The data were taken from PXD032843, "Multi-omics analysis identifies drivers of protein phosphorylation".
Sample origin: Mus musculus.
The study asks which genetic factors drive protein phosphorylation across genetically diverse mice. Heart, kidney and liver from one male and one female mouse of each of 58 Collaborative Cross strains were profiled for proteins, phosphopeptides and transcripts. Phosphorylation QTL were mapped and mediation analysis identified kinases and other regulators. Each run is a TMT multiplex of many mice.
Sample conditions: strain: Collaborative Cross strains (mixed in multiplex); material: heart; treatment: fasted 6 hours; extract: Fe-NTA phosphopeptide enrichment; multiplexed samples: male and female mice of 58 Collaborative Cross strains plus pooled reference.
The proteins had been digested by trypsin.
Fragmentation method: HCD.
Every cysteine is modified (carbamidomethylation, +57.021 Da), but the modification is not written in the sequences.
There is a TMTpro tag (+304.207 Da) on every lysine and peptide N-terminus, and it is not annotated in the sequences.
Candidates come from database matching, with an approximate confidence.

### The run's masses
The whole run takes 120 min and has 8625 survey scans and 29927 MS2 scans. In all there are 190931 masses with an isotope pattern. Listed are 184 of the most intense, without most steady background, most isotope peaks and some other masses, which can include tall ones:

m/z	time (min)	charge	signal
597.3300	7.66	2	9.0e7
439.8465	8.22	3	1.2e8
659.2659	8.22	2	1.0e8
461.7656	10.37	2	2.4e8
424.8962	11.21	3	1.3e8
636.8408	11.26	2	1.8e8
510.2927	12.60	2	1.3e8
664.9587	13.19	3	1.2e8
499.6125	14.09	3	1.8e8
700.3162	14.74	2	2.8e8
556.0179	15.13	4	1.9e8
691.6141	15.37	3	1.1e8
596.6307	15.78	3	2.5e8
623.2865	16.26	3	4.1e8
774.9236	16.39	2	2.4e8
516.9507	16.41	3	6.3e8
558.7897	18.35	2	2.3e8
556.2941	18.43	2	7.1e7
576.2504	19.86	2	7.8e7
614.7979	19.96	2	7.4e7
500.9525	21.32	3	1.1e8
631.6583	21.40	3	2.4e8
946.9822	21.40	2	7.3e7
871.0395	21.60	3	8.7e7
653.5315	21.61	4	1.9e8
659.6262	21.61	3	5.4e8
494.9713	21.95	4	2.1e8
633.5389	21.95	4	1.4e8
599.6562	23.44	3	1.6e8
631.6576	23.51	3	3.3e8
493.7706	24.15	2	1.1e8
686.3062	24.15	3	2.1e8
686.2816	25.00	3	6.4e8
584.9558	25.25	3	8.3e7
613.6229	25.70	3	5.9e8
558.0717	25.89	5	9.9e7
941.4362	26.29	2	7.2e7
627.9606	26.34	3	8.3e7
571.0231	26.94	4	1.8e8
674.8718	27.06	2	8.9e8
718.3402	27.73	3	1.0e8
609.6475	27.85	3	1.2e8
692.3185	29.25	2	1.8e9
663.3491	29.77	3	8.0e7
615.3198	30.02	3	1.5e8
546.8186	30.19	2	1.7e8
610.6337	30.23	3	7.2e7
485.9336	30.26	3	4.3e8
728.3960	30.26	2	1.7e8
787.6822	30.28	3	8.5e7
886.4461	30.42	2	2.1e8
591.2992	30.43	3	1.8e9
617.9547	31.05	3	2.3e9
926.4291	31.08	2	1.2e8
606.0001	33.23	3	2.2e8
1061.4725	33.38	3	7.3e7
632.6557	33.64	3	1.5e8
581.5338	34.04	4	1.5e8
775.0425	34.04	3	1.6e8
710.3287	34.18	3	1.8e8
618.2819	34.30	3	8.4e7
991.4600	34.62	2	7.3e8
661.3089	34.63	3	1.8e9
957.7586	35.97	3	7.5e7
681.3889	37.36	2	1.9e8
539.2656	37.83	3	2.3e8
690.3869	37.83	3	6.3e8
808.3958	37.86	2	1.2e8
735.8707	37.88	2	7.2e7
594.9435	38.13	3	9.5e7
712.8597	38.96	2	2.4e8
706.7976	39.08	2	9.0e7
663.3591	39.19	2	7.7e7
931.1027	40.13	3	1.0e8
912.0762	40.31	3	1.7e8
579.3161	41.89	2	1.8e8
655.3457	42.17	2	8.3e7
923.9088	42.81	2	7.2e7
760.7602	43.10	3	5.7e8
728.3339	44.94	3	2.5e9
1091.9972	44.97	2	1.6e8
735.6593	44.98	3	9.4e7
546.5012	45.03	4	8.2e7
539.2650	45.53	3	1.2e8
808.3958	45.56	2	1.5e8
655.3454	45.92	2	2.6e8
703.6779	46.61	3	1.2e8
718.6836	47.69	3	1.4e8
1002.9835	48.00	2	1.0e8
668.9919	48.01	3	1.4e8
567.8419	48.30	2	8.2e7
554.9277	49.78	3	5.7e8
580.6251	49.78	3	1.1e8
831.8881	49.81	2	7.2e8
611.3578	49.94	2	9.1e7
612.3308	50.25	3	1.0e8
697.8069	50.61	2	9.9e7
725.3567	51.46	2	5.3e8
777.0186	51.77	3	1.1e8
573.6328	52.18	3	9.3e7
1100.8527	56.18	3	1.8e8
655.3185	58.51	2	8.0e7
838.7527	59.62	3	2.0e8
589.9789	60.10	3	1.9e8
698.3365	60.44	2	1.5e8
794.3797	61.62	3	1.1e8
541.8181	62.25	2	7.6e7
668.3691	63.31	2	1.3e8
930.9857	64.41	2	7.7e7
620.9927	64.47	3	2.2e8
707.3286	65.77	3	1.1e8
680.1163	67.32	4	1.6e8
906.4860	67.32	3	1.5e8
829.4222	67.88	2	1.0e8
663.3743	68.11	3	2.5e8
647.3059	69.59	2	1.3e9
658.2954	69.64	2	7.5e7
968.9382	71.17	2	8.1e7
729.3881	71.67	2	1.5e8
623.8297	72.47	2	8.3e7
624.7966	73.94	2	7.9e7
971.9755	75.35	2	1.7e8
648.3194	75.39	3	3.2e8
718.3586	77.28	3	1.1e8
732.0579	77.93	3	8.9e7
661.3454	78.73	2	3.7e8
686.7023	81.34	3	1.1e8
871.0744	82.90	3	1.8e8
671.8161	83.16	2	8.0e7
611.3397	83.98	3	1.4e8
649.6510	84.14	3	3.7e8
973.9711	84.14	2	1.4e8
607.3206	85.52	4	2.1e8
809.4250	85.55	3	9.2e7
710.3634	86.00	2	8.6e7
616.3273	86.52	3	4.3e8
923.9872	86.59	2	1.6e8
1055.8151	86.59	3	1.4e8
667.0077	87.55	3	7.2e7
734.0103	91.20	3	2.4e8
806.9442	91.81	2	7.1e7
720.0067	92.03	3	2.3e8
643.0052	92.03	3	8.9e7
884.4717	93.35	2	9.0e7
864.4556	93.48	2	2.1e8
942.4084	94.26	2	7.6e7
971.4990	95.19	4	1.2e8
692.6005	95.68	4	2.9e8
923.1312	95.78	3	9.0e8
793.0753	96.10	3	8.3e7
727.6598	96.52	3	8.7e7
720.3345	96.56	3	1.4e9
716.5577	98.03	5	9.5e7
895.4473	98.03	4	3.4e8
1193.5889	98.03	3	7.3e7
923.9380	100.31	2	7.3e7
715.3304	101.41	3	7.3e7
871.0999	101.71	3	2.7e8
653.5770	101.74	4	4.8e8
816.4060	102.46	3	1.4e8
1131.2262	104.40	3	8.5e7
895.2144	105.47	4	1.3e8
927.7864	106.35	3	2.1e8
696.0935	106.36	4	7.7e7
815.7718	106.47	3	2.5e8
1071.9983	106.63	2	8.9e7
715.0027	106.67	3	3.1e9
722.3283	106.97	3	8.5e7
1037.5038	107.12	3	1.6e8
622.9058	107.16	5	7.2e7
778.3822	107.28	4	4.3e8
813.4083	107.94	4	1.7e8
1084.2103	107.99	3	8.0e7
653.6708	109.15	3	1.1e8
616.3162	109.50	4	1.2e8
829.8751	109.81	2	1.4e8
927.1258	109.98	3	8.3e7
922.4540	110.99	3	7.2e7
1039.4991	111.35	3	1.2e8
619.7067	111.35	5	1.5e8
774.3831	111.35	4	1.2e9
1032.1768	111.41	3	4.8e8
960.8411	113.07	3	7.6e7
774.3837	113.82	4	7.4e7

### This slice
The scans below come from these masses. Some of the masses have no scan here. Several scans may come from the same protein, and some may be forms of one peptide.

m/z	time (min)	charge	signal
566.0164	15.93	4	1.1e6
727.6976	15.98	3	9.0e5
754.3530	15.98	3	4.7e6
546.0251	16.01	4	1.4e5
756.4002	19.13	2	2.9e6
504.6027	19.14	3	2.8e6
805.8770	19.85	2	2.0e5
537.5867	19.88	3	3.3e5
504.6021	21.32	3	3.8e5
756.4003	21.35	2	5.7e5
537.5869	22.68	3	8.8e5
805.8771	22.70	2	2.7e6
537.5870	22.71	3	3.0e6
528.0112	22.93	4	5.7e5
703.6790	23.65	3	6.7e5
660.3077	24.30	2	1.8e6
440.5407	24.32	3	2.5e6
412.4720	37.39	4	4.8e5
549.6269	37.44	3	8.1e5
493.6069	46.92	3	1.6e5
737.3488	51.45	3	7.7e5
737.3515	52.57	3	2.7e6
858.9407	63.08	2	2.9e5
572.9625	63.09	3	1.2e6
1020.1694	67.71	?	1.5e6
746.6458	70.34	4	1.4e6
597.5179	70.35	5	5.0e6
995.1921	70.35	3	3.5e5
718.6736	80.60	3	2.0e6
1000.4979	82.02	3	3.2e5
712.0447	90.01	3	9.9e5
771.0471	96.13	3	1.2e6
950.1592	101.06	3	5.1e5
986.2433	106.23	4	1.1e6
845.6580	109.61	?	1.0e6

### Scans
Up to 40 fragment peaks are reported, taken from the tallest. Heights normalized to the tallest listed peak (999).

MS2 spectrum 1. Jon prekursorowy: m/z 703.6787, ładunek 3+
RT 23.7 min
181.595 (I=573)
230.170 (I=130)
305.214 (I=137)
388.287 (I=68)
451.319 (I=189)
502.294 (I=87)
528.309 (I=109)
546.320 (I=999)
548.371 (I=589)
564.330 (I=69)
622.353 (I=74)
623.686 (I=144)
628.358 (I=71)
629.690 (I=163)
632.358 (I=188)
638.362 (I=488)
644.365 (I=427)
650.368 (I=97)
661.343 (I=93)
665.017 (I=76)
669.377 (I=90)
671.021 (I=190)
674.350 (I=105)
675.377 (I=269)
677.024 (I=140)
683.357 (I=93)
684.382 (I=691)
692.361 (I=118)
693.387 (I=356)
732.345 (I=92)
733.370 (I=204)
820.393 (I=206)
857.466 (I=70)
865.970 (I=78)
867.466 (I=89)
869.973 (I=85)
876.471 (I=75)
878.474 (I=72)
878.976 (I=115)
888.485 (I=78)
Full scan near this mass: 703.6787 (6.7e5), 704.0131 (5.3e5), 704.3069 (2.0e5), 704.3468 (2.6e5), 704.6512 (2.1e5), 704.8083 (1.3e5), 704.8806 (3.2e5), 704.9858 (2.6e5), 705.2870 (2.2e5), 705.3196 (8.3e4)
Putative IDs:
1) GTT[Phospho]PPRSPESS[Phospho]PK (prob. 0.55)
2) GTT[Phospho]PPRS[Phospho]PESSPK (prob. 0.10)
3) GTT[Phospho]PPRSPES[Phospho]SPK (prob. 0.10)
4) GTTPPRS[Phospho]PESS[Phospho]PK (prob. 0.05)
5) anything else (prob. 0.20)
Source protein: Junctophilin-1 (Jph1, Q9ET80), if the peptide is right
Ion assignments (first sequence):
tag ion	305.214
y1	451.319
b3-H3PO4	546.320
y2	548.371
parent-H3PO4³⁺	671.021
y10-H3PO4²⁺	684.382
b11-H3PO4²⁺	732.345
y10²⁺	733.370
b5-H2O	820.393

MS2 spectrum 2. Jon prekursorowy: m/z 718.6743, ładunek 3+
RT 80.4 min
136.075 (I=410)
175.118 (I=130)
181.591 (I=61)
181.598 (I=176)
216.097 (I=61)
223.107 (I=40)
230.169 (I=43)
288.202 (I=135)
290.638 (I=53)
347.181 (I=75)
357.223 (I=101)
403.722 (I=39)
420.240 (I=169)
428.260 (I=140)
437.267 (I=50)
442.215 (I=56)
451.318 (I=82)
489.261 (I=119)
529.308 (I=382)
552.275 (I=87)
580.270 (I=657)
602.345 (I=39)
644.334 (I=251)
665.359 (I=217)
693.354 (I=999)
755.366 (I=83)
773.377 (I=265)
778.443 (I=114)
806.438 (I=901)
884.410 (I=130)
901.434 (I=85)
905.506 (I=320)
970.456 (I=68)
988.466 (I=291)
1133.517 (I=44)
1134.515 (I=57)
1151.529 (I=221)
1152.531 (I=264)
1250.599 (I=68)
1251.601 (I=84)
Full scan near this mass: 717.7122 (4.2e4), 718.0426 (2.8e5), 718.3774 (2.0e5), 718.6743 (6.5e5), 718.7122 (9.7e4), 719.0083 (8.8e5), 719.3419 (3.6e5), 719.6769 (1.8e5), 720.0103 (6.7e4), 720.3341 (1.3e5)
Putative IDs:
1) DCLLVYSQEDTAS[Phospho]LR (prob. 0.99)
Source protein: Desmoglein-2 (Dsg2, O55111)
Ion assignments:
imm Y	136.075
y1	175.118
internal SQ	216.097
y2	288.202
y3-H3PO4	357.223
b1	420.240
y4-H3PO4	428.260
y5-H3PO4	529.308
a2	552.275
b2	580.270
y6-H3PO4	644.334
a3	665.359
b3	693.354
y7-H3PO4	773.377
a4	778.443
b4	806.438
y8-H3PO4	901.434
b5	905.506
y9-H3PO4	988.466
y10-H3PO4	1151.529
y10-H3PO4 M+1	1152.531
y11-H3PO4	1250.599
y11-H3PO4 M+1	1251.601

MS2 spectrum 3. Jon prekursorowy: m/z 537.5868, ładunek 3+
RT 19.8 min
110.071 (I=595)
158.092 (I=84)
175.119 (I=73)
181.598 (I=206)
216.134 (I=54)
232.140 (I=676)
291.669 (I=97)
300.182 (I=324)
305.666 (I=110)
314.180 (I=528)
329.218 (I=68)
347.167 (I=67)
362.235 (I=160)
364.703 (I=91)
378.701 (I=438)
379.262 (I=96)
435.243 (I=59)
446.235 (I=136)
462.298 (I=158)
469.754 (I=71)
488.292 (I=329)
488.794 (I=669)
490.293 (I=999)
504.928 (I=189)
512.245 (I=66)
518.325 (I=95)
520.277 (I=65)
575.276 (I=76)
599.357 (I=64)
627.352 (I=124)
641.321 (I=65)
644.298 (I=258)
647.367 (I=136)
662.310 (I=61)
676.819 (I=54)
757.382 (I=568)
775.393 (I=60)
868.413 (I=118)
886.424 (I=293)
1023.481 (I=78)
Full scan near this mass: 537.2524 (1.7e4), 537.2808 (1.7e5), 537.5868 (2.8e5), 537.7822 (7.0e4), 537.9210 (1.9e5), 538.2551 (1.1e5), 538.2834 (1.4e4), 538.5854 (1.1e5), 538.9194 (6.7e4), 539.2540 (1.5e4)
Putative IDs:
1) GQHELS[Phospho]EVDGR (prob. 0.99)
Source protein: Desmoglein-2 (Dsg2, O55111)
Ion assignments:
imm H	110.071
y1-NH3	158.092
y1	175.119
y2	232.140
b3-NH3²⁺	305.666
b3²⁺	314.180
y3	347.167
b1	362.235
b4²⁺	378.701
b5²⁺	435.243
y4	446.235
a2	462.298
b6-H3PO4²⁺	469.754
b2	490.293
parent-H3PO4³⁺	504.928
y9-H3PO4²⁺	512.245
y5	575.276
a3	599.357
b3	627.352
b9-H3PO4²⁺	641.321
y6-H3PO4	644.298
y7-H3PO4	757.382
y8-H3PO4	886.424
y9-H3PO4	1023.481

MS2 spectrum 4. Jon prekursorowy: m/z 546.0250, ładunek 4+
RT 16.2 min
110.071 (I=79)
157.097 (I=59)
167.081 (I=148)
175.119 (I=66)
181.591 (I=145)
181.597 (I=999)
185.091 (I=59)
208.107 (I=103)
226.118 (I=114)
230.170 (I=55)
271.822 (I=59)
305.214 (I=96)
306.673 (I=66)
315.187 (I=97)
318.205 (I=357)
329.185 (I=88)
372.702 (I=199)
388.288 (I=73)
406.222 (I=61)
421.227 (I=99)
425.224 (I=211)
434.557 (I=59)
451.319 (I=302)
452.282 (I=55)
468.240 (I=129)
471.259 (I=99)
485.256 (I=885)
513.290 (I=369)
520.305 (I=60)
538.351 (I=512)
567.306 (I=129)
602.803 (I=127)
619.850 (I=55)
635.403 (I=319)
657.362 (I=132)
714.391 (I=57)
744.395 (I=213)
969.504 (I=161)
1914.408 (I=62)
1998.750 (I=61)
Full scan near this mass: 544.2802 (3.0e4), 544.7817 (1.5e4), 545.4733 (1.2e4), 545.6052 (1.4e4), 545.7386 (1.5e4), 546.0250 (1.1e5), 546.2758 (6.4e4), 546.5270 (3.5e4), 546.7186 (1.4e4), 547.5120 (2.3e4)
Putative IDs:
1) QSHSPQPSS[Phospho]PEPSK (prob. 0.80)
2) QSHSPQPS[Phospho]SPEPSK (prob. 0.15)
Source protein: Junctophilin-1 (Jph1, Q9ET80)
Ion assignments (first sequence):
imm H	110.071
internal SP-CO	157.097
internal SP-H2O	167.081
internal SP	185.091
internal PQ	226.118
tag ion	305.214
y3²⁺	318.205
b3²⁺	329.185
b4²⁺	372.702
b5²⁺	421.227
y1	451.319
b6²⁺	485.256
b2	520.305
y2	538.351
y3	635.403
b3	657.362
b4	744.395
b6	969.504

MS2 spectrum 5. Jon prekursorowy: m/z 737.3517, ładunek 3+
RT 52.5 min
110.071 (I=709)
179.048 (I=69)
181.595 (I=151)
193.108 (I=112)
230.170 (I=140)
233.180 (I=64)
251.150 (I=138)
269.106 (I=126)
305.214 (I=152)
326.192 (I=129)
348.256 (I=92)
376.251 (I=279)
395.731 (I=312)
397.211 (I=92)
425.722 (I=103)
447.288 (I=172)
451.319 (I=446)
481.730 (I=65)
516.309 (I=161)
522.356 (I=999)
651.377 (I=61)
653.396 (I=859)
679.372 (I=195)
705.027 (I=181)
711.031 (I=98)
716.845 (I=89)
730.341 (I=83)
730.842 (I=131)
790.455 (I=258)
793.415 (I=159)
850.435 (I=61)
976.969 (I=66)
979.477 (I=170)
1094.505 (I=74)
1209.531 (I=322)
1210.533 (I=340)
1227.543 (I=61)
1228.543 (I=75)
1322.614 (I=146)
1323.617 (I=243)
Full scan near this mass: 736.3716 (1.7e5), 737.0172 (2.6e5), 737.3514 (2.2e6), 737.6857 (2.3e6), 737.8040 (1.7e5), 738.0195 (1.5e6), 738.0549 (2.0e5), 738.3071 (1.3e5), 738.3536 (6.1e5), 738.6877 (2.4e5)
Putative IDs:
1) AAS[Phospho]YNGEDDLHMAK (prob. 0.99)
Source protein: Desmoglein-2 (Dsg2, O55111)
Ion assignments:
imm H	110.071
internal LH	251.150
internal HM	269.106
tag ion	305.214
a1	348.256
b1	376.251
y4²⁺	395.731
b2	447.288
y1	451.319
b3-H3PO4	516.309
y2	522.356
y3	653.396
b4-H3PO4	679.372
b11-H3PO4²⁺	730.341
b11-H3PO4²⁺ M+1	730.842
y4	790.455
b5-H3PO4	793.415
b6-H3PO4	850.435
b7-H3PO4	979.477
b8-H3PO4	1094.505
b9-H3PO4	1209.531
b9-H3PO4 M+1	1210.533
b10-H3PO4	1322.614

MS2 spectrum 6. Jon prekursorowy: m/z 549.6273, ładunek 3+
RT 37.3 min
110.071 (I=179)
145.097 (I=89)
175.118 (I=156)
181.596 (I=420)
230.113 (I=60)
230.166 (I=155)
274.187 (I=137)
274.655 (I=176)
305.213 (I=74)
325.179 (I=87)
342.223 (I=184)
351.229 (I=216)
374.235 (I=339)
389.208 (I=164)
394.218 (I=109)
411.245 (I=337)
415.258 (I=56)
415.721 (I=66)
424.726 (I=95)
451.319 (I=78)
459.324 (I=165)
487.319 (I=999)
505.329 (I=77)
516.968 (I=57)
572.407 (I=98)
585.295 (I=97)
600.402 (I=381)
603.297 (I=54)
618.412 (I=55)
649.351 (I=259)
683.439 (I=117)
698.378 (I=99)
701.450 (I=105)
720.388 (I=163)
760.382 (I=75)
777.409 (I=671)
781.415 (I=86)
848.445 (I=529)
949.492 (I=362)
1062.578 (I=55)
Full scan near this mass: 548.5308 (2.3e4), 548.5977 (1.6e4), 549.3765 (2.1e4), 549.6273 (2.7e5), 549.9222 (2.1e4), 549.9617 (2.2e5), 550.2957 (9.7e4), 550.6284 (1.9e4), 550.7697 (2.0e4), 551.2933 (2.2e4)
Putative IDs:
1) S[Phospho]LLTAGATHHVR (prob. 0.99)
Source protein: Desmoglein-2 (Dsg2, O55111)
Ion assignments:
imm H	110.071
y1	175.118
internal TAG	230.113
y2	274.187
y4²⁺	274.655
tag ion	305.213
y5²⁺	325.179
y7²⁺	389.208
y3-NH3	394.218
y3	411.245
y8-H2O²⁺	415.721
y8²⁺	424.726
b2-H3PO4	487.319
parent-H3PO4³⁺	516.968
b2	585.295
b3-H3PO4	600.402
y5	649.351
b3	698.378
b4-H3PO4	701.450
y6	720.388
y7-NH3	760.382
y7	777.409
b4-H2O	781.415
y8	848.445
y9	949.492
y10	1062.578

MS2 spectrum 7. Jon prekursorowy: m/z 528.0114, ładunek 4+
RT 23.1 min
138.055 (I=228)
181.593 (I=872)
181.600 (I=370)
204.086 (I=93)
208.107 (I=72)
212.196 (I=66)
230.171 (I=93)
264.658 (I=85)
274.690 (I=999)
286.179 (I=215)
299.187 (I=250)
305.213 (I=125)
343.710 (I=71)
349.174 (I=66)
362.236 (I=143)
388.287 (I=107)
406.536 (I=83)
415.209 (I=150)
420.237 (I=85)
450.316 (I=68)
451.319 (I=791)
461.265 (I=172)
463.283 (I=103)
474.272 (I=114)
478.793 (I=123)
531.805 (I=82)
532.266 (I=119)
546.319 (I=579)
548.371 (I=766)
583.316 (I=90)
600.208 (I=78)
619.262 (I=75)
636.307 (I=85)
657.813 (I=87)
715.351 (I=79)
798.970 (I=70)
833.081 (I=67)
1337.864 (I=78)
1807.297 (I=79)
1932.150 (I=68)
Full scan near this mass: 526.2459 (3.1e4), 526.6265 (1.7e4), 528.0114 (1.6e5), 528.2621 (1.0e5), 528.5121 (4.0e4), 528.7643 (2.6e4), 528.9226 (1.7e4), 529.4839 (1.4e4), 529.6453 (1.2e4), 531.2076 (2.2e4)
Putative IDs:
1) GTT[Phospho]PPRS[Phospho]PESSPK (prob. 0.80)
2) GTT[Phospho]PPRSPESS[Phospho]PK (prob. 0.10)
Source protein: Junctophilin-1 (Jph1, Q9ET80)
Ion assignments (first sequence):
y2²⁺	274.690
tag ion	305.213
b1	362.236
y1	451.319
b2	463.283
b7-H3PO4²⁺	532.266
b3-H3PO4	546.319
y2	548.371

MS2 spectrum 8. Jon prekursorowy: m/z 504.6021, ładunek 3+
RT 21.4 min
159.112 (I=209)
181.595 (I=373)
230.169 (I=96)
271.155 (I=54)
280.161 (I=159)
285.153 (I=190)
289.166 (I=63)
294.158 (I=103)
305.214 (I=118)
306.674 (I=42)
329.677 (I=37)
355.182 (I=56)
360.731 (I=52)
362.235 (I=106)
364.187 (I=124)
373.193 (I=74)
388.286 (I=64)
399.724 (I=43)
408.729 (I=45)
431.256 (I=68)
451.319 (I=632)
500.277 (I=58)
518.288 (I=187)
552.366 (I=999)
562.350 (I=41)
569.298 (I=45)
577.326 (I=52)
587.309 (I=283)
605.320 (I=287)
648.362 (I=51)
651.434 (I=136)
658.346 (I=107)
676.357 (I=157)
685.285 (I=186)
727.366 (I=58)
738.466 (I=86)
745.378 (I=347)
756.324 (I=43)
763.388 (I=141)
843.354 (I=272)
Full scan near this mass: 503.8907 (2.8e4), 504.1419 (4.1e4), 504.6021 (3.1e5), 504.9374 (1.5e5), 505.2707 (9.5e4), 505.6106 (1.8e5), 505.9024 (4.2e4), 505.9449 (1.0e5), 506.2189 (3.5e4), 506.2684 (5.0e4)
Putative IDs:
1) GS[Phospho]SSASVTK (prob. 0.85)
2) GSS[Phospho]SASVTK (prob. 0.15)
Source protein: Desmoglein-2 (Dsg2, O55111)
Ion assignments (first sequence):
tag ion	305.214
y4-H2O²⁺	360.731
b1	362.235
b2-H3PO4	431.256
y1	451.319
b3-H3PO4	518.288
y2	552.366
b4-H3PO4	605.320
y3	651.434
b5-H3PO4	676.357
b4-H2O	685.285
y4	738.466
b5-H2O	756.324
b6-H3PO4	763.388
b6-H2O	843.354

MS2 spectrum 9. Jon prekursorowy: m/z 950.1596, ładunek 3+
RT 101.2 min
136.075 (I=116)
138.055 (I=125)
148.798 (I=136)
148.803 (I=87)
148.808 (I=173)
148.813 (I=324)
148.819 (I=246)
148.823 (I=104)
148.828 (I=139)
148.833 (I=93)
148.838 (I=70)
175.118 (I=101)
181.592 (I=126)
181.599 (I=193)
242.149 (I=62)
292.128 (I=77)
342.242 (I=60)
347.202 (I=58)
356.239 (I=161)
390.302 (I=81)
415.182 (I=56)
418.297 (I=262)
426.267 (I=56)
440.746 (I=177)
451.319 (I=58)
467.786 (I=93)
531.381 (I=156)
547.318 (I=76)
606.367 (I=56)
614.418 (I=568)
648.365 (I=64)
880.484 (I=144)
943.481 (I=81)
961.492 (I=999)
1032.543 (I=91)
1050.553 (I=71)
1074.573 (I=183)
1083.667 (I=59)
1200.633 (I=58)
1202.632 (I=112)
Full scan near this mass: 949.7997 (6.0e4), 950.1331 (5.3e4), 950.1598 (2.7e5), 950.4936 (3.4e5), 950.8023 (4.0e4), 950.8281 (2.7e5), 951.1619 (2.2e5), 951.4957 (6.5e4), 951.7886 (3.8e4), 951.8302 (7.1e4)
Putative IDs:
1) ILT[Phospho]PASTLQSSYQIPSETSITAR (prob. 0.99)
Source protein: Desmoglein-2 (Dsg2, O55111)
Ion assignments:
imm Y	136.075
y1	175.118
internal LQ	242.149
internal YQ	292.128
y3	347.202
a1	390.302
internal PSET	415.182
b1	418.297
b2	531.381
y5	547.318
b3-H3PO4	614.418
y6	648.365
b5	880.484
y9-H2O	943.481
y9	961.492
b7-H2O	1050.553
y10	1074.573
b8-H3PO4	1083.667
y11	1202.632

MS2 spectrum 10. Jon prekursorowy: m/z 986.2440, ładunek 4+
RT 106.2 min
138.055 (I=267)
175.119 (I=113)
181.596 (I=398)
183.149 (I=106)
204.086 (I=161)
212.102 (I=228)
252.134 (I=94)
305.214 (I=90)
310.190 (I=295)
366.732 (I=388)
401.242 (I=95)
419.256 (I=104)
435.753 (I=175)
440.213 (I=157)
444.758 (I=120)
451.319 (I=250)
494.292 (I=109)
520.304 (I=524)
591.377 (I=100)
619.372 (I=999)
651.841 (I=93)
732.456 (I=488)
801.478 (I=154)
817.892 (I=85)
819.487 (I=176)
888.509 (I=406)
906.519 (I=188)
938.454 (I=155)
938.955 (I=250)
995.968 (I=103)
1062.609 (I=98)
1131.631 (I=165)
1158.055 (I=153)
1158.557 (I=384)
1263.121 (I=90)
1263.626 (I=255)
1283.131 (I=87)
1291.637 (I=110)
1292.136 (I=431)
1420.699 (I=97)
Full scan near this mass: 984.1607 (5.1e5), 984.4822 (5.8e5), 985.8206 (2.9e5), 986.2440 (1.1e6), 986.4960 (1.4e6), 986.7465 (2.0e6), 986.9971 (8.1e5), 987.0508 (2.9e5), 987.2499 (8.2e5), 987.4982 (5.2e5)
Putative IDs:
1) NTVLSSVGSIGPLPNLDLEESDRPNSTITTS[Phospho]STR (prob. 0.20)
2) NTVLSSVGSIGPLPNLDLEESDRPNSTITTSS[Phospho]TR (prob. 0.15)
3) NTVLSSVGSIGPLPNLDLEESDRPNSTIT[Phospho]TSSTR (prob. 0.10)
4) NTVLSSVGSIGPLPNLDLEESDRPNS[Phospho]TITTSSTR (prob. 0.10)
5) anything else (prob. 0.45)
Source protein: Desmoglein-2 (Dsg2, O55111), if the peptide is right
Ion assignments (first sequence):
y1	175.119
internal PN	212.102
tag ion	305.214
internal TVLS	401.242
b1	419.256
internal PNLD	440.213
b2	520.304
a3	591.377
b3	619.372
y12-H3PO4²⁺	651.841
b4	732.456
b5-H2O	801.478
b5	819.487
b6-H2O	888.509
b6	906.519
y17-H3PO4²⁺	938.454
y17-H3PO4²⁺ M+1	938.955
y18-H3PO4²⁺	995.968
b8	1062.609
b9-H2O	1131.631
y21-H3PO4²⁺	1158.055
y21-H3PO4²⁺ M+1	1158.557
y23-H3PO4²⁺	1263.121
y23-H3PO4²⁺ M+1	1263.626
y24-H3PO4²⁺	1291.637

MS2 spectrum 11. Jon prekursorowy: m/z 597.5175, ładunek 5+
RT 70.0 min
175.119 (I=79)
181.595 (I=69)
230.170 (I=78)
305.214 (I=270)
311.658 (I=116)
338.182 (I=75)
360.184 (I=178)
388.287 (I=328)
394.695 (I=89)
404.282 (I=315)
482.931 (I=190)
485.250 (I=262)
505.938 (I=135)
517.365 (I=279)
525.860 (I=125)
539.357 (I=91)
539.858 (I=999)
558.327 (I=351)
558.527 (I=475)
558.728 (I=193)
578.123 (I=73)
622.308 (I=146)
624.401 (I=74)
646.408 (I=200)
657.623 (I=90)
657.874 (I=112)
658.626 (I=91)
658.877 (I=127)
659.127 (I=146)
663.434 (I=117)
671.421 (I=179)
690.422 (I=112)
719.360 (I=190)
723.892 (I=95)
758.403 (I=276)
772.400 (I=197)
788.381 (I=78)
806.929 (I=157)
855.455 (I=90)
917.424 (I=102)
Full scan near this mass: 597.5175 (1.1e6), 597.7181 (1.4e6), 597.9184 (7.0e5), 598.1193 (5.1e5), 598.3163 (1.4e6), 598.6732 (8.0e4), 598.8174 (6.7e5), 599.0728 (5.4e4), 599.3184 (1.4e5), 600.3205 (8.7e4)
Putative IDs:
1) VLEKPPS[Phospho]PKES[Phospho]PHFYR (prob. 0.99)
Source protein: Junctophilin-1 (Jph1, Q9ET80)
Ion assignments:
y1	175.119
tag ion	305.214
y4²⁺	311.658
y2	338.182
y5²⁺	360.184
y6-H3PO4²⁺	394.695
b1	404.282
y3	485.250
b2	517.365
b4²⁺	539.858
y4	622.308
b3	646.408
b7-H3PO4²⁺	671.421
y5	719.360
y9-H3PO4²⁺	723.892
y6-H3PO4	788.381
y7-H3PO4	917.424

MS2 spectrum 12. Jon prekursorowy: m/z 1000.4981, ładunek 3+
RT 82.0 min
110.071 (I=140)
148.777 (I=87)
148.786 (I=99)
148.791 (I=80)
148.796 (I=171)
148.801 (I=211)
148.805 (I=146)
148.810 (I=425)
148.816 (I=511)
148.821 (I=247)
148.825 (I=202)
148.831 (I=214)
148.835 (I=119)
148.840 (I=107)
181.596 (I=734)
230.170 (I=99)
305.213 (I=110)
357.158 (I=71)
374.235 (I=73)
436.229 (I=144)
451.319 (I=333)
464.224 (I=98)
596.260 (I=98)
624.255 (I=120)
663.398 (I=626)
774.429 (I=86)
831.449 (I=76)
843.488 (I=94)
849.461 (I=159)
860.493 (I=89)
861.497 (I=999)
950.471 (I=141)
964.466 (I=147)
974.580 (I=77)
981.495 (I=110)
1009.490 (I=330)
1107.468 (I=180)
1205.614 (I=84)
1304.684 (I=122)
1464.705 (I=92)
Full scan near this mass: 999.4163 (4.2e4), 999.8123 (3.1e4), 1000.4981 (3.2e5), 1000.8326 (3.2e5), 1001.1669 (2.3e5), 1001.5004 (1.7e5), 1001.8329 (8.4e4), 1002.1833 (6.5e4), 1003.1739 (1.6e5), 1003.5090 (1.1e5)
Putative IDs:
1) S[Phospho]TSSSLCPVVCPTAGHIPTPDK (prob. 0.65)
2) STSSS[Phospho]LCPVVCPTAGHIPTPDK (prob. 0.05)
3) STS[Phospho]SSLCPVVCPTAGHIPTPDK (prob. 0.05)
4) STSS[Phospho]SLCPVVCPTAGHIPTPDK (prob. 0.05)
5) anything else (prob. 0.20)
Source protein: Guanine nucleotide exchange factor for Rab-3A (Rab3il1, Q8VDV3)
Ion assignments (first sequence):
imm H	110.071
tag ion	305.213
internal CPV	357.158
y1	451.319
internal PTAGH	464.224
y3	663.398
y5-H2O	843.488
b6-H3PO4	849.461
y5	861.497
b16-H3PO4²⁺	964.466
y6	974.580
b7-H3PO4	1009.490
b7	1107.468
b9-H3PO4	1205.614
b10-H3PO4	1304.684
b11-H3PO4	1464.705

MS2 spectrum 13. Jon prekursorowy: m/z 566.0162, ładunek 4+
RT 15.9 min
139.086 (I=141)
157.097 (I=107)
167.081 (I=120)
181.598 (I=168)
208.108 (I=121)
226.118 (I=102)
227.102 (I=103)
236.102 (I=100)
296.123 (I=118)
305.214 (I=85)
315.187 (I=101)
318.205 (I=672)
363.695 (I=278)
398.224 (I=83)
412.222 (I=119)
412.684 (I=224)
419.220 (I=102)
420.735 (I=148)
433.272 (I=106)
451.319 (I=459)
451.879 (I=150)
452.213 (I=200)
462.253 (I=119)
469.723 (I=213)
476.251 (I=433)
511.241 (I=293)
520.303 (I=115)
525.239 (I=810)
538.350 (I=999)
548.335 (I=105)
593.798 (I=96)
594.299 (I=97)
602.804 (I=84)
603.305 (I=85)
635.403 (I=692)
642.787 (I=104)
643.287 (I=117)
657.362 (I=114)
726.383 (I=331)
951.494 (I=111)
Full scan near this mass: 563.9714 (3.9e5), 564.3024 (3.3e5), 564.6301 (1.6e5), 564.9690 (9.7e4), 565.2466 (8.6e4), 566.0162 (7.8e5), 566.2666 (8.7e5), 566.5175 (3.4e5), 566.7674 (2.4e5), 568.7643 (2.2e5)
Putative IDs:
1) QSHS[Phospho]PQPSS[Phospho]PEPSK (prob. 0.80)
2) QSHS[Phospho]PQPS[Phospho]SPEPSK (prob. 0.20)
Source protein: Junctophilin-1 (Jph1, Q9ET80)
Ion assignments (first sequence):
internal PQ	226.118
internal PE	227.102
tag ion	305.214
y3²⁺	318.205
b4-H3PO4²⁺	363.695
b5-H3PO4²⁺	412.222
b4²⁺	412.684
b1	433.272
y1	451.319
b6-H3PO4²⁺	476.251
b2	520.303
b6²⁺	525.239
y2	538.350
y3	635.403
b3	657.362
b4-H3PO4	726.383
b6-H3PO4	951.494

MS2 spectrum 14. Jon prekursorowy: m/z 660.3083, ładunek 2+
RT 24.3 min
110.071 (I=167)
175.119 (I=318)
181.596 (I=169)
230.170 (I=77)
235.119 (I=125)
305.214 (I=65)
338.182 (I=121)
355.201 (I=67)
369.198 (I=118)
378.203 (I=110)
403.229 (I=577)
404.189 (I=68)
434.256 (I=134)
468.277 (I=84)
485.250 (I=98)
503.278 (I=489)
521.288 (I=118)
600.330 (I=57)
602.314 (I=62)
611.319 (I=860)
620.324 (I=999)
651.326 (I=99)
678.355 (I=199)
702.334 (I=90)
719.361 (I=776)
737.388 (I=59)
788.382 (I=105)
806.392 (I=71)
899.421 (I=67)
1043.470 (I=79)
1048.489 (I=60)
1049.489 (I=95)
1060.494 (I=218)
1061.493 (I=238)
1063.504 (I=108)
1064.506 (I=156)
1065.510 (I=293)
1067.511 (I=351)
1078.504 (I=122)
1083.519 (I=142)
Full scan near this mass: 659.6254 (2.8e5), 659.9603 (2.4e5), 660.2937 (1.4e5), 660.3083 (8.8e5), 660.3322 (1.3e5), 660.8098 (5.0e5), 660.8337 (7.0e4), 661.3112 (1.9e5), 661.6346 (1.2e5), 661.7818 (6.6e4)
Against scan 11, the neutral mass is about 1663.95 Da lighter. The peaks in common include that scan's y1, y2, y3 and y5.
Putative IDs:
1) ES[Phospho]PHFYR (prob. 0.99)
Source protein: Junctophilin-1 (Jph1, Q9ET80)
Ion assignments:
imm H	110.071
y1	175.119
internal PH	235.119
tag ion	305.214
y2	338.182
b4-H3PO4²⁺	369.198
b1	434.256
y3	485.250
b2-H3PO4	503.278
b3-H3PO4	600.330
parent-H3PO4²⁺	611.319
y5-NH3	702.334
y5	719.361
b4-H3PO4	737.388
y6-H3PO4	788.382

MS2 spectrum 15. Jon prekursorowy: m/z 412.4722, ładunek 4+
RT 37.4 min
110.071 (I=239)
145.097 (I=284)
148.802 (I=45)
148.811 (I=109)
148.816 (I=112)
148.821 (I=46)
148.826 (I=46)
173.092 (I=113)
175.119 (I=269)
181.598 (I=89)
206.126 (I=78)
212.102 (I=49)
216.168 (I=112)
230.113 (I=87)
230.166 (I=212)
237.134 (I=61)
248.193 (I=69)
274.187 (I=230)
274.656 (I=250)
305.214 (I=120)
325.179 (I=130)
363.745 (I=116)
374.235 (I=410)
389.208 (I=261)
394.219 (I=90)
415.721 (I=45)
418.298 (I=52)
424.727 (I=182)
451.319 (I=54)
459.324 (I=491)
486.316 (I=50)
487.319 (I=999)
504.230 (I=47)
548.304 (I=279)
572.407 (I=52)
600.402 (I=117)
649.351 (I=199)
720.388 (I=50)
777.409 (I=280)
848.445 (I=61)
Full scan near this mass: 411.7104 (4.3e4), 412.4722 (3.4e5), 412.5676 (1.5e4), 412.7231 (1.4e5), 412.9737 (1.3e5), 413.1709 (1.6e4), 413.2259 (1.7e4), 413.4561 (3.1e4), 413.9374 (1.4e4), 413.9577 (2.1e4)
The same neutral mass as scan 6, at another charge and at about the same time. Recurring here: scan 6's y4²⁺, y5, y5²⁺, y6, y7, y7²⁺, y8 and y8²⁺.
Putative IDs:
1) S[Phospho]LLTAGATHHVR (prob. 0.99)
Source protein: Desmoglein-2 (Dsg2, O55111)
Ion assignments:
imm H	110.071
internal TA-CO	145.097
internal TA	173.092
y1	175.119
y3²⁺	206.126
internal TAG-H2O	212.102
internal TAG	230.113
internal HV	237.134
y2	274.187
y4²⁺	274.656
tag ion	305.214
y5²⁺	325.179
y7²⁺	389.208
y3-NH3	394.219
y8-H2O²⁺	415.721
y8²⁺	424.727
b2-H3PO4	487.319
y4	548.304
b3-H3PO4	600.402
y5	649.351
y6	720.388
y7	777.409
y8	848.445

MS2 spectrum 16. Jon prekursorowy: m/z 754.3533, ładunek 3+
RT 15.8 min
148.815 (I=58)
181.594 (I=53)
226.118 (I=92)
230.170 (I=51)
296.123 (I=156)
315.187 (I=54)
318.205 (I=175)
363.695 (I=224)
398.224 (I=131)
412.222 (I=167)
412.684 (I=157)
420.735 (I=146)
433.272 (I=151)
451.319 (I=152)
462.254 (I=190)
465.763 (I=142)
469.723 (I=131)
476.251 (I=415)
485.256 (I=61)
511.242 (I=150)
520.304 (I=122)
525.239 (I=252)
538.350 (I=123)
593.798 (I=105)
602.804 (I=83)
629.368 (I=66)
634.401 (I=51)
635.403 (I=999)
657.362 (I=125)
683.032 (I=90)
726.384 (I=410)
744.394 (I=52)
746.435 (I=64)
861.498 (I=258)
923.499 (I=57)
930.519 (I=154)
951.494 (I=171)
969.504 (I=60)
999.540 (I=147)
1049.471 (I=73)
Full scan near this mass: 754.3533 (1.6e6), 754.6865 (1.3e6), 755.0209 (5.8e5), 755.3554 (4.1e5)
Putative IDs:
1) QSHS[Phospho]PQPSS[Phospho]PEPSK (prob. 0.95)
Source protein: Junctophilin-1 (Jph1, Q9ET80)
Ion assignments:
internal PQ	226.118
y3²⁺	318.205
b4-H3PO4²⁺	363.695
b5-H3PO4²⁺	412.222
b4²⁺	412.684
b1	433.272
y1	451.319
y6-H3PO4²⁺	465.763
b6-H3PO4²⁺	476.251
b2	520.304
b6²⁺	525.239
y2	538.350
a3	629.368
y3	635.403
b3	657.362
b4-H3PO4	726.384
y4-H2O	746.435
y5	861.498
y6-H3PO4	930.519
b6-H3PO4	951.494
b6	1049.471

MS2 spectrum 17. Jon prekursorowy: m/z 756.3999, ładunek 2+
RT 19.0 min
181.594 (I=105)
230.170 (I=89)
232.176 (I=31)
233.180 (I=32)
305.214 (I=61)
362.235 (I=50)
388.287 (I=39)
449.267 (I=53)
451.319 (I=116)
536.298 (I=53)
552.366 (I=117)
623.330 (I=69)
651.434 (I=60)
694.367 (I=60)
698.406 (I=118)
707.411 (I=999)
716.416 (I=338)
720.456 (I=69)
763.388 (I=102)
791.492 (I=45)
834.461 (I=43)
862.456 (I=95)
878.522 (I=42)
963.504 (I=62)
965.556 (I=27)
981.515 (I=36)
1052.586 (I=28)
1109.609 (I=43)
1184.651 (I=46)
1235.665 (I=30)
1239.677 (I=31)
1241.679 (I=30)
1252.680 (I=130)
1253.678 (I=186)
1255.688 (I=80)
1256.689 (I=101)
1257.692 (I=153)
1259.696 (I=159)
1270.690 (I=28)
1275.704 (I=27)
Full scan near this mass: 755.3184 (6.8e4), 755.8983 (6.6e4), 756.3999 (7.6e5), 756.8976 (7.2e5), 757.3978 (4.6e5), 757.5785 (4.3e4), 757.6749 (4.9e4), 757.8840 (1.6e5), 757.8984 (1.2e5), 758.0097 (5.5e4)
The same neutral mass as scan 8, in a different charge state, but 2 min earlier. A modification may sit on another residue here, which would move the fragments between the two sites. The peaks in common include that scan's b1, y1, y2 and y3.
Putative IDs:
1) GSSSAS[Phospho]VTK (prob. 0.99)
Source protein: Desmoglein-2 (Dsg2, O55111)
Ion assignments:
tag ion	305.214
b1	362.235
b2	449.267
y1	451.319
b3	536.298
y2	552.366
b4	623.330
y3	651.434
b5	694.367
parent-H3PO4²⁺	707.411
y4-H3PO4	720.456
b6-H3PO4	763.388
y5-H3PO4	791.492
b7-H3PO4	862.456
y6-H3PO4	878.522
b8-H3PO4	963.504
y7-H3PO4	965.556
y8-H3PO4	1052.586

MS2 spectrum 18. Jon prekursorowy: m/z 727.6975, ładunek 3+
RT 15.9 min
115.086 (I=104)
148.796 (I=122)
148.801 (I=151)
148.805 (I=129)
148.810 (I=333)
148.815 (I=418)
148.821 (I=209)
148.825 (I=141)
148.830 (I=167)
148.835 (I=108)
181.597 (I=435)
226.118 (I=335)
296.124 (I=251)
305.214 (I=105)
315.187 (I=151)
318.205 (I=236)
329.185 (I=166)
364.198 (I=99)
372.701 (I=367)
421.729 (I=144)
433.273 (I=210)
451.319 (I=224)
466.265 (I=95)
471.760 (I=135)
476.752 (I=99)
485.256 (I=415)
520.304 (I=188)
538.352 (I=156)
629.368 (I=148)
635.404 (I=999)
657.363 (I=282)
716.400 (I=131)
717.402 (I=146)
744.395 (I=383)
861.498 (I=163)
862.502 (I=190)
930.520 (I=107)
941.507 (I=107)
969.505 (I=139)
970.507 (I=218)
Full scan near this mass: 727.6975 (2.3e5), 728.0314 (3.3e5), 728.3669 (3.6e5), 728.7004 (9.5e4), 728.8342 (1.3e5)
Relative to scan 16, this peptide measures about 79.97 Da lighter. Recurring here: scan 16's b1, b2, b3, y1, y2, y3, y3²⁺ and y5. Moved by the same mass, divided by the ion's charge: scan 16's b4²⁺ to 372.701, b6 to 969.505, b6²⁺ to 485.256.
Putative IDs:
1) QSHSPQPSS[Phospho]PEPSK (prob. 0.90)
2) QSHSPQPS[Phospho]SPEPSK (prob. 0.10)
Source protein: Junctophilin-1 (Jph1, Q9ET80)
Ion assignments (first sequence):
internal PQ	226.118
tag ion	305.214
y3²⁺	318.205
b3²⁺	329.185
b4²⁺	372.701
b1	433.273
y1	451.319
b6²⁺	485.256
b2	520.304
y2	538.352
a3	629.368
y3	635.404
b3	657.363
a4	716.400
b4	744.395
y5	861.498
y6-H3PO4	930.520
a6	941.507
b6	969.505

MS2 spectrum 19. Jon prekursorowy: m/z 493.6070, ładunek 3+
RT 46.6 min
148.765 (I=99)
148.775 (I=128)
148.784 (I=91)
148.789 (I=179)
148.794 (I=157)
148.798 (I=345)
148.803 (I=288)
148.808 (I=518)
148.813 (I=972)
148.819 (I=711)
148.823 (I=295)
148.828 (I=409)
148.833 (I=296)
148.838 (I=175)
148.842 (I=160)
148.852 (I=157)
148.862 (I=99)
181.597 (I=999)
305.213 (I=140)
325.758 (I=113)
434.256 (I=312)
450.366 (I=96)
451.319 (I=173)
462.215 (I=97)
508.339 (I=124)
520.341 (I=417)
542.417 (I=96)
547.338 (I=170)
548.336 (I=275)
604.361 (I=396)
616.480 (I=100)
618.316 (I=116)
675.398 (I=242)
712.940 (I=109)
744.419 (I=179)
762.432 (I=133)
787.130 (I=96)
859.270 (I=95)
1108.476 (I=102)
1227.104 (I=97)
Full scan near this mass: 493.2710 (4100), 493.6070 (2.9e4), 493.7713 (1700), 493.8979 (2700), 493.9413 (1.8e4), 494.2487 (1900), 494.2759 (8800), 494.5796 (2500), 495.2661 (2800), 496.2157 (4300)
Putative IDs:
1) ELGASVS[Phospho]K (prob. 0.99)
Source protein: Junctophilin-1 (Jph1, Q9ET80)
Ion assignments:
tag ion	305.213
b1	434.256
y1	451.319
y2-H3PO4	520.341
b2	547.338
b3	604.361
y2	618.316
b4	675.398
b5-H2O	744.419
b5	762.432

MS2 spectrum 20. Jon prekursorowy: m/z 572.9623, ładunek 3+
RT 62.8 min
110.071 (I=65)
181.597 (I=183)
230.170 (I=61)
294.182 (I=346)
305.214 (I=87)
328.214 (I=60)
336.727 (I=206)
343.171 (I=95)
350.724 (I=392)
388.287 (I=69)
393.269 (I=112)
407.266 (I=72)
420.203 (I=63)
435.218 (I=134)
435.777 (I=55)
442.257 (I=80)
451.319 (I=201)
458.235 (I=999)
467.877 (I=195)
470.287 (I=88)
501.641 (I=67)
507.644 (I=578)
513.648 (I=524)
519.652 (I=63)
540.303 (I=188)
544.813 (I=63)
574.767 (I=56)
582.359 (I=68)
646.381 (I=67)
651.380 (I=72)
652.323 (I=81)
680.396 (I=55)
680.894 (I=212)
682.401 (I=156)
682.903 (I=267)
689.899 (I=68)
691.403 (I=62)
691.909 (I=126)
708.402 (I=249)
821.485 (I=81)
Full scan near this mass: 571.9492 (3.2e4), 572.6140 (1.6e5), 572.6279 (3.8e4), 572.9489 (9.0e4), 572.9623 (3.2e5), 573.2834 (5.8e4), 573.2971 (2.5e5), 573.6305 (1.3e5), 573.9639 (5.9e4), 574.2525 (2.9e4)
Putative IDs:
1) RGS[Phospho]LLGS[Phospho]MK (prob. 0.99)
Source protein: Junctophilin-1 (Jph1, Q9ET80)
Ion assignments:
b3-H3PO4²⁺	294.182
tag ion	305.214
b3²⁺	343.171
b4-H3PO4²⁺	350.724
b5-H3PO4²⁺	407.266
b6-H3PO4²⁺	435.777
y1	451.319
parent-H3PO4³⁺	540.303
y2	582.359
y3-H3PO4	651.380
y4-H3PO4	708.402
y5-H3PO4	821.485

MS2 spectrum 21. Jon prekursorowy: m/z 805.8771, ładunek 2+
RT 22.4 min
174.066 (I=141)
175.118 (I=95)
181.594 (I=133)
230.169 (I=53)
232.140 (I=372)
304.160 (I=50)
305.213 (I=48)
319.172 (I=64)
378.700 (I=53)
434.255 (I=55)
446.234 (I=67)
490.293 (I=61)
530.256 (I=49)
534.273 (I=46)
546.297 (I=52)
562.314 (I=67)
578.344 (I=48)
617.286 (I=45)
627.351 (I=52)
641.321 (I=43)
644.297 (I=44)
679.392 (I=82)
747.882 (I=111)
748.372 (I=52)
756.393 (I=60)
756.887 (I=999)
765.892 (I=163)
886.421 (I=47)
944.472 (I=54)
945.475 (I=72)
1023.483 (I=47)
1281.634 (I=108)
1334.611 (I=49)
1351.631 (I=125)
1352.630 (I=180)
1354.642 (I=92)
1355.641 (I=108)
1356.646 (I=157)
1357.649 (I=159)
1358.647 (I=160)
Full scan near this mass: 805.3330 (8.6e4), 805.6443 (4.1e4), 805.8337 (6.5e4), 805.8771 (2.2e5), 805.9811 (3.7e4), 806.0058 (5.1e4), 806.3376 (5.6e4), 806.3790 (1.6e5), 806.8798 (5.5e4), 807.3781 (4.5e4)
The same neutral mass as scan 3, at another charge, but 3 min later. Shared peaks include scan 3's b2, b3, y1, y2 and y4.
Putative IDs:
1) GQHELS[Phospho]EVDGR (prob. 0.99)
Source protein: Desmoglein-2 (Dsg2, O55111)
Ion assignments:
y1	175.118
y2	232.140
tag ion	305.213
y4	446.234
b2	490.293
b7-H3PO4²⁺	534.273
b3	627.351
b9-H3PO4²⁺	641.321
y6-H3PO4	644.297
b4	756.393
parent-H3PO4²⁺	756.887
y8-H3PO4	886.421
y9-H3PO4	1023.483
b9-H3PO4	1281.634

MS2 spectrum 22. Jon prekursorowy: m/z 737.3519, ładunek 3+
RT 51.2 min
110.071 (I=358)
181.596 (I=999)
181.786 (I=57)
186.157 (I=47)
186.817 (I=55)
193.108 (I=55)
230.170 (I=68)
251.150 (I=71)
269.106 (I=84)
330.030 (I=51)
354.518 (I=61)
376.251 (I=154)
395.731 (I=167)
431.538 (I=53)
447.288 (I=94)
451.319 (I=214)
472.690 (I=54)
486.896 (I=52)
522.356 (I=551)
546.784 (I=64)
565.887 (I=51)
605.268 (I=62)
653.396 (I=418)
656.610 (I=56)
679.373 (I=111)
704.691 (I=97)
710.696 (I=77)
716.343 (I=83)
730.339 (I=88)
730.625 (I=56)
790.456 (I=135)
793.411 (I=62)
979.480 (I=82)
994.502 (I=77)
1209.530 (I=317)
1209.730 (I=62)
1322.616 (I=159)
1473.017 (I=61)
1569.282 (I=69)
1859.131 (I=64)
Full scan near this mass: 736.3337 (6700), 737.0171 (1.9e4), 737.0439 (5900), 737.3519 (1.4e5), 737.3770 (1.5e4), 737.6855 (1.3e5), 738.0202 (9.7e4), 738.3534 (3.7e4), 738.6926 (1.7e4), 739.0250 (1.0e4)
The same precursor as scan 5. Recurring here: scan 5's b1, b2, y1, y2, y3, y4 and y4²⁺.
Putative IDs:
1) AAS[Phospho]YNGEDDLHMAK (prob. 0.99)
Source protein: Desmoglein-2 (Dsg2, O55111)
Ion assignments:
imm H	110.071
internal LH	251.150
internal HM	269.106
b1	376.251
y4²⁺	395.731
b2	447.288
y1	451.319
y2	522.356
y3	653.396
b4-H3PO4	679.373
parent-H3PO4³⁺	704.691
b11-H3PO4²⁺	730.339
y4	790.456
b5-H3PO4	793.411
b7-H3PO4	979.480
b9-H3PO4	1209.530
b10-H3PO4	1322.616

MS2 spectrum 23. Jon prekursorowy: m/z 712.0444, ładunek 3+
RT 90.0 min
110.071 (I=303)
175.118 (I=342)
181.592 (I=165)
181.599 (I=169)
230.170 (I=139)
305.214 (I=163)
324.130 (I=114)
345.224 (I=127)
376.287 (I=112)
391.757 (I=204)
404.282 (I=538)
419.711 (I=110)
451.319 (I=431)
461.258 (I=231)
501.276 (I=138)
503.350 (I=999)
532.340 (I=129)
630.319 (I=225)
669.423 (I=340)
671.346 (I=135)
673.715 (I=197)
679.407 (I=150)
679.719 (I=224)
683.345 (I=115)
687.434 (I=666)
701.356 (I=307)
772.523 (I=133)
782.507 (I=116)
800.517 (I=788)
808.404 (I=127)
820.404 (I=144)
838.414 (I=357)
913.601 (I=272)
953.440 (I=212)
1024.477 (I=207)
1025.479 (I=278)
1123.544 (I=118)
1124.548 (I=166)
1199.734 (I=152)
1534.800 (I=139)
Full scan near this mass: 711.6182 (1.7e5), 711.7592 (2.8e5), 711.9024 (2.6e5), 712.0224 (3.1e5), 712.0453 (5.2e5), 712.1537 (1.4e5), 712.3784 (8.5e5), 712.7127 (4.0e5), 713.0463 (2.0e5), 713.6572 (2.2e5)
Putative IDs:
1) VVPSLLVADHAESS[Phospho]AVR (prob. 0.80)
2) VVPSLLVADHAES[Phospho]SAVR (prob. 0.20)
Source protein: Desmoglein-2 (Dsg2, O55111)
Ion assignments (first sequence):
imm H	110.071
y1	175.118
tag ion	305.214
internal ADH	324.130
y3	345.224
a1	376.287
b1	404.282
y8-H3PO4²⁺	419.711
y5-H3PO4	501.276
b2	503.350
y6-H3PO4	630.319
b4-H2O	669.423
b4	687.434
y7-H3PO4	701.356
a5	772.523
b5-H2O	782.507
b5	800.517
y8-H3PO4	838.414
b6	913.601
y9-H3PO4	953.440
y10-H3PO4	1024.477
y11-H3PO4	1123.544

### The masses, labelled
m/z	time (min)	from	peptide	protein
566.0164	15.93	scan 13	QSHS[Phospho]PQPSS[Phospho]PEPSK (site uncertain)	Jph1
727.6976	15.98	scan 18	QSHSPQPSS[Phospho]PEPSK (site uncertain)	Jph1
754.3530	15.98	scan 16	QSHS[Phospho]PQPSS[Phospho]PEPSK	Jph1
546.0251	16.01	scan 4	QSHSPQPSS[Phospho]PEPSK (site uncertain)	Jph1
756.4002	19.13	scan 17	GSSSAS[Phospho]VTK	Dsg2
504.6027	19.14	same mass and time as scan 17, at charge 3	GSSSAS[Phospho]VTK	Dsg2
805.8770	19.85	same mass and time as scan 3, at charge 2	GQHELS[Phospho]EVDGR	Dsg2
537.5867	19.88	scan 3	GQHELS[Phospho]EVDGR	Dsg2
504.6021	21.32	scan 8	GS[Phospho]SSASVTK (site uncertain)	Dsg2
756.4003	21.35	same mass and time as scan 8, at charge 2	GS[Phospho]SSASVTK (site uncertain)	Dsg2
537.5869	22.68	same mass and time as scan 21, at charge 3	GQHELS[Phospho]EVDGR	Dsg2
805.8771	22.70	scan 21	GQHELS[Phospho]EVDGR	Dsg2
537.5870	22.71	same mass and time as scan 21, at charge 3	GQHELS[Phospho]EVDGR	Dsg2
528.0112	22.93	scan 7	GTT[Phospho]PPRS[Phospho]PESSPK (site uncertain)	Jph1
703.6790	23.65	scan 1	GTT[Phospho]PPRSPESS[Phospho]PK (uncertain)	Jph1, if the peptide is right
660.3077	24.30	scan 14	ES[Phospho]PHFYR	Jph1
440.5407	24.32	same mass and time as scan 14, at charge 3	ES[Phospho]PHFYR	Jph1
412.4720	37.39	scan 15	S[Phospho]LLTAGATHHVR	Dsg2
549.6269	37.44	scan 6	S[Phospho]LLTAGATHHVR	Dsg2
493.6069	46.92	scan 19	ELGASVS[Phospho]K	Jph1
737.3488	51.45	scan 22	AAS[Phospho]YNGEDDLHMAK	Dsg2
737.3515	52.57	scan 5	AAS[Phospho]YNGEDDLHMAK	Dsg2
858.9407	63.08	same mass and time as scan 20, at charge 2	RGS[Phospho]LLGS[Phospho]MK	Jph1
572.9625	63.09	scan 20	RGS[Phospho]LLGS[Phospho]MK	Jph1
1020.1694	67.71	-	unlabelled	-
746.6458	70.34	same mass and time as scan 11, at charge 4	VLEKPPS[Phospho]PKES[Phospho]PHFYR	Jph1
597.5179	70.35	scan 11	VLEKPPS[Phospho]PKES[Phospho]PHFYR	Jph1
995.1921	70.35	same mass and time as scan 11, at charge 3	VLEKPPS[Phospho]PKES[Phospho]PHFYR	Jph1
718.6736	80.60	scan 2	DCLLVYSQEDTAS[Phospho]LR	Dsg2
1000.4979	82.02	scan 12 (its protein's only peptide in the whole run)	S[Phospho]TSSSLCPVVCPTAGHIPTPDK (site uncertain)	Rab3il1 (rests on one peptide)
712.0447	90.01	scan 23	VVPSLLVADHAESS[Phospho]AVR (site uncertain)	Dsg2
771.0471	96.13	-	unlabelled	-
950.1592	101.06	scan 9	ILT[Phospho]PASTLQSSYQIPSETSITAR	Dsg2
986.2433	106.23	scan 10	NTVLSSVGSIGPLPNLDLEESDRPNSTITTS[Phospho]STR (only a guess)	Dsg2, if the peptide is right
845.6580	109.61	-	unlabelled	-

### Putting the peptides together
- Scans 2, 3, 5, 6, 8, 9, 15, 17, 21, 22 and 23: 7 peptides of Desmoglein-2 (Dsg2, O55111). These scans cover residues 673-689, 704-723, 729-740, 784-812 and 1054-1076 of its 1122 residues. Scan 10 may belong here too.
- Scans 4, 7, 11, 13, 14, 16, 18, 19 and 20: 6 peptides of Junctophilin-1 (Jph1, Q9ET80). These scans cover residues 214-222, 442-457, 459-485 and 523-530 of its 660 residues. Scan 1 may belong here too.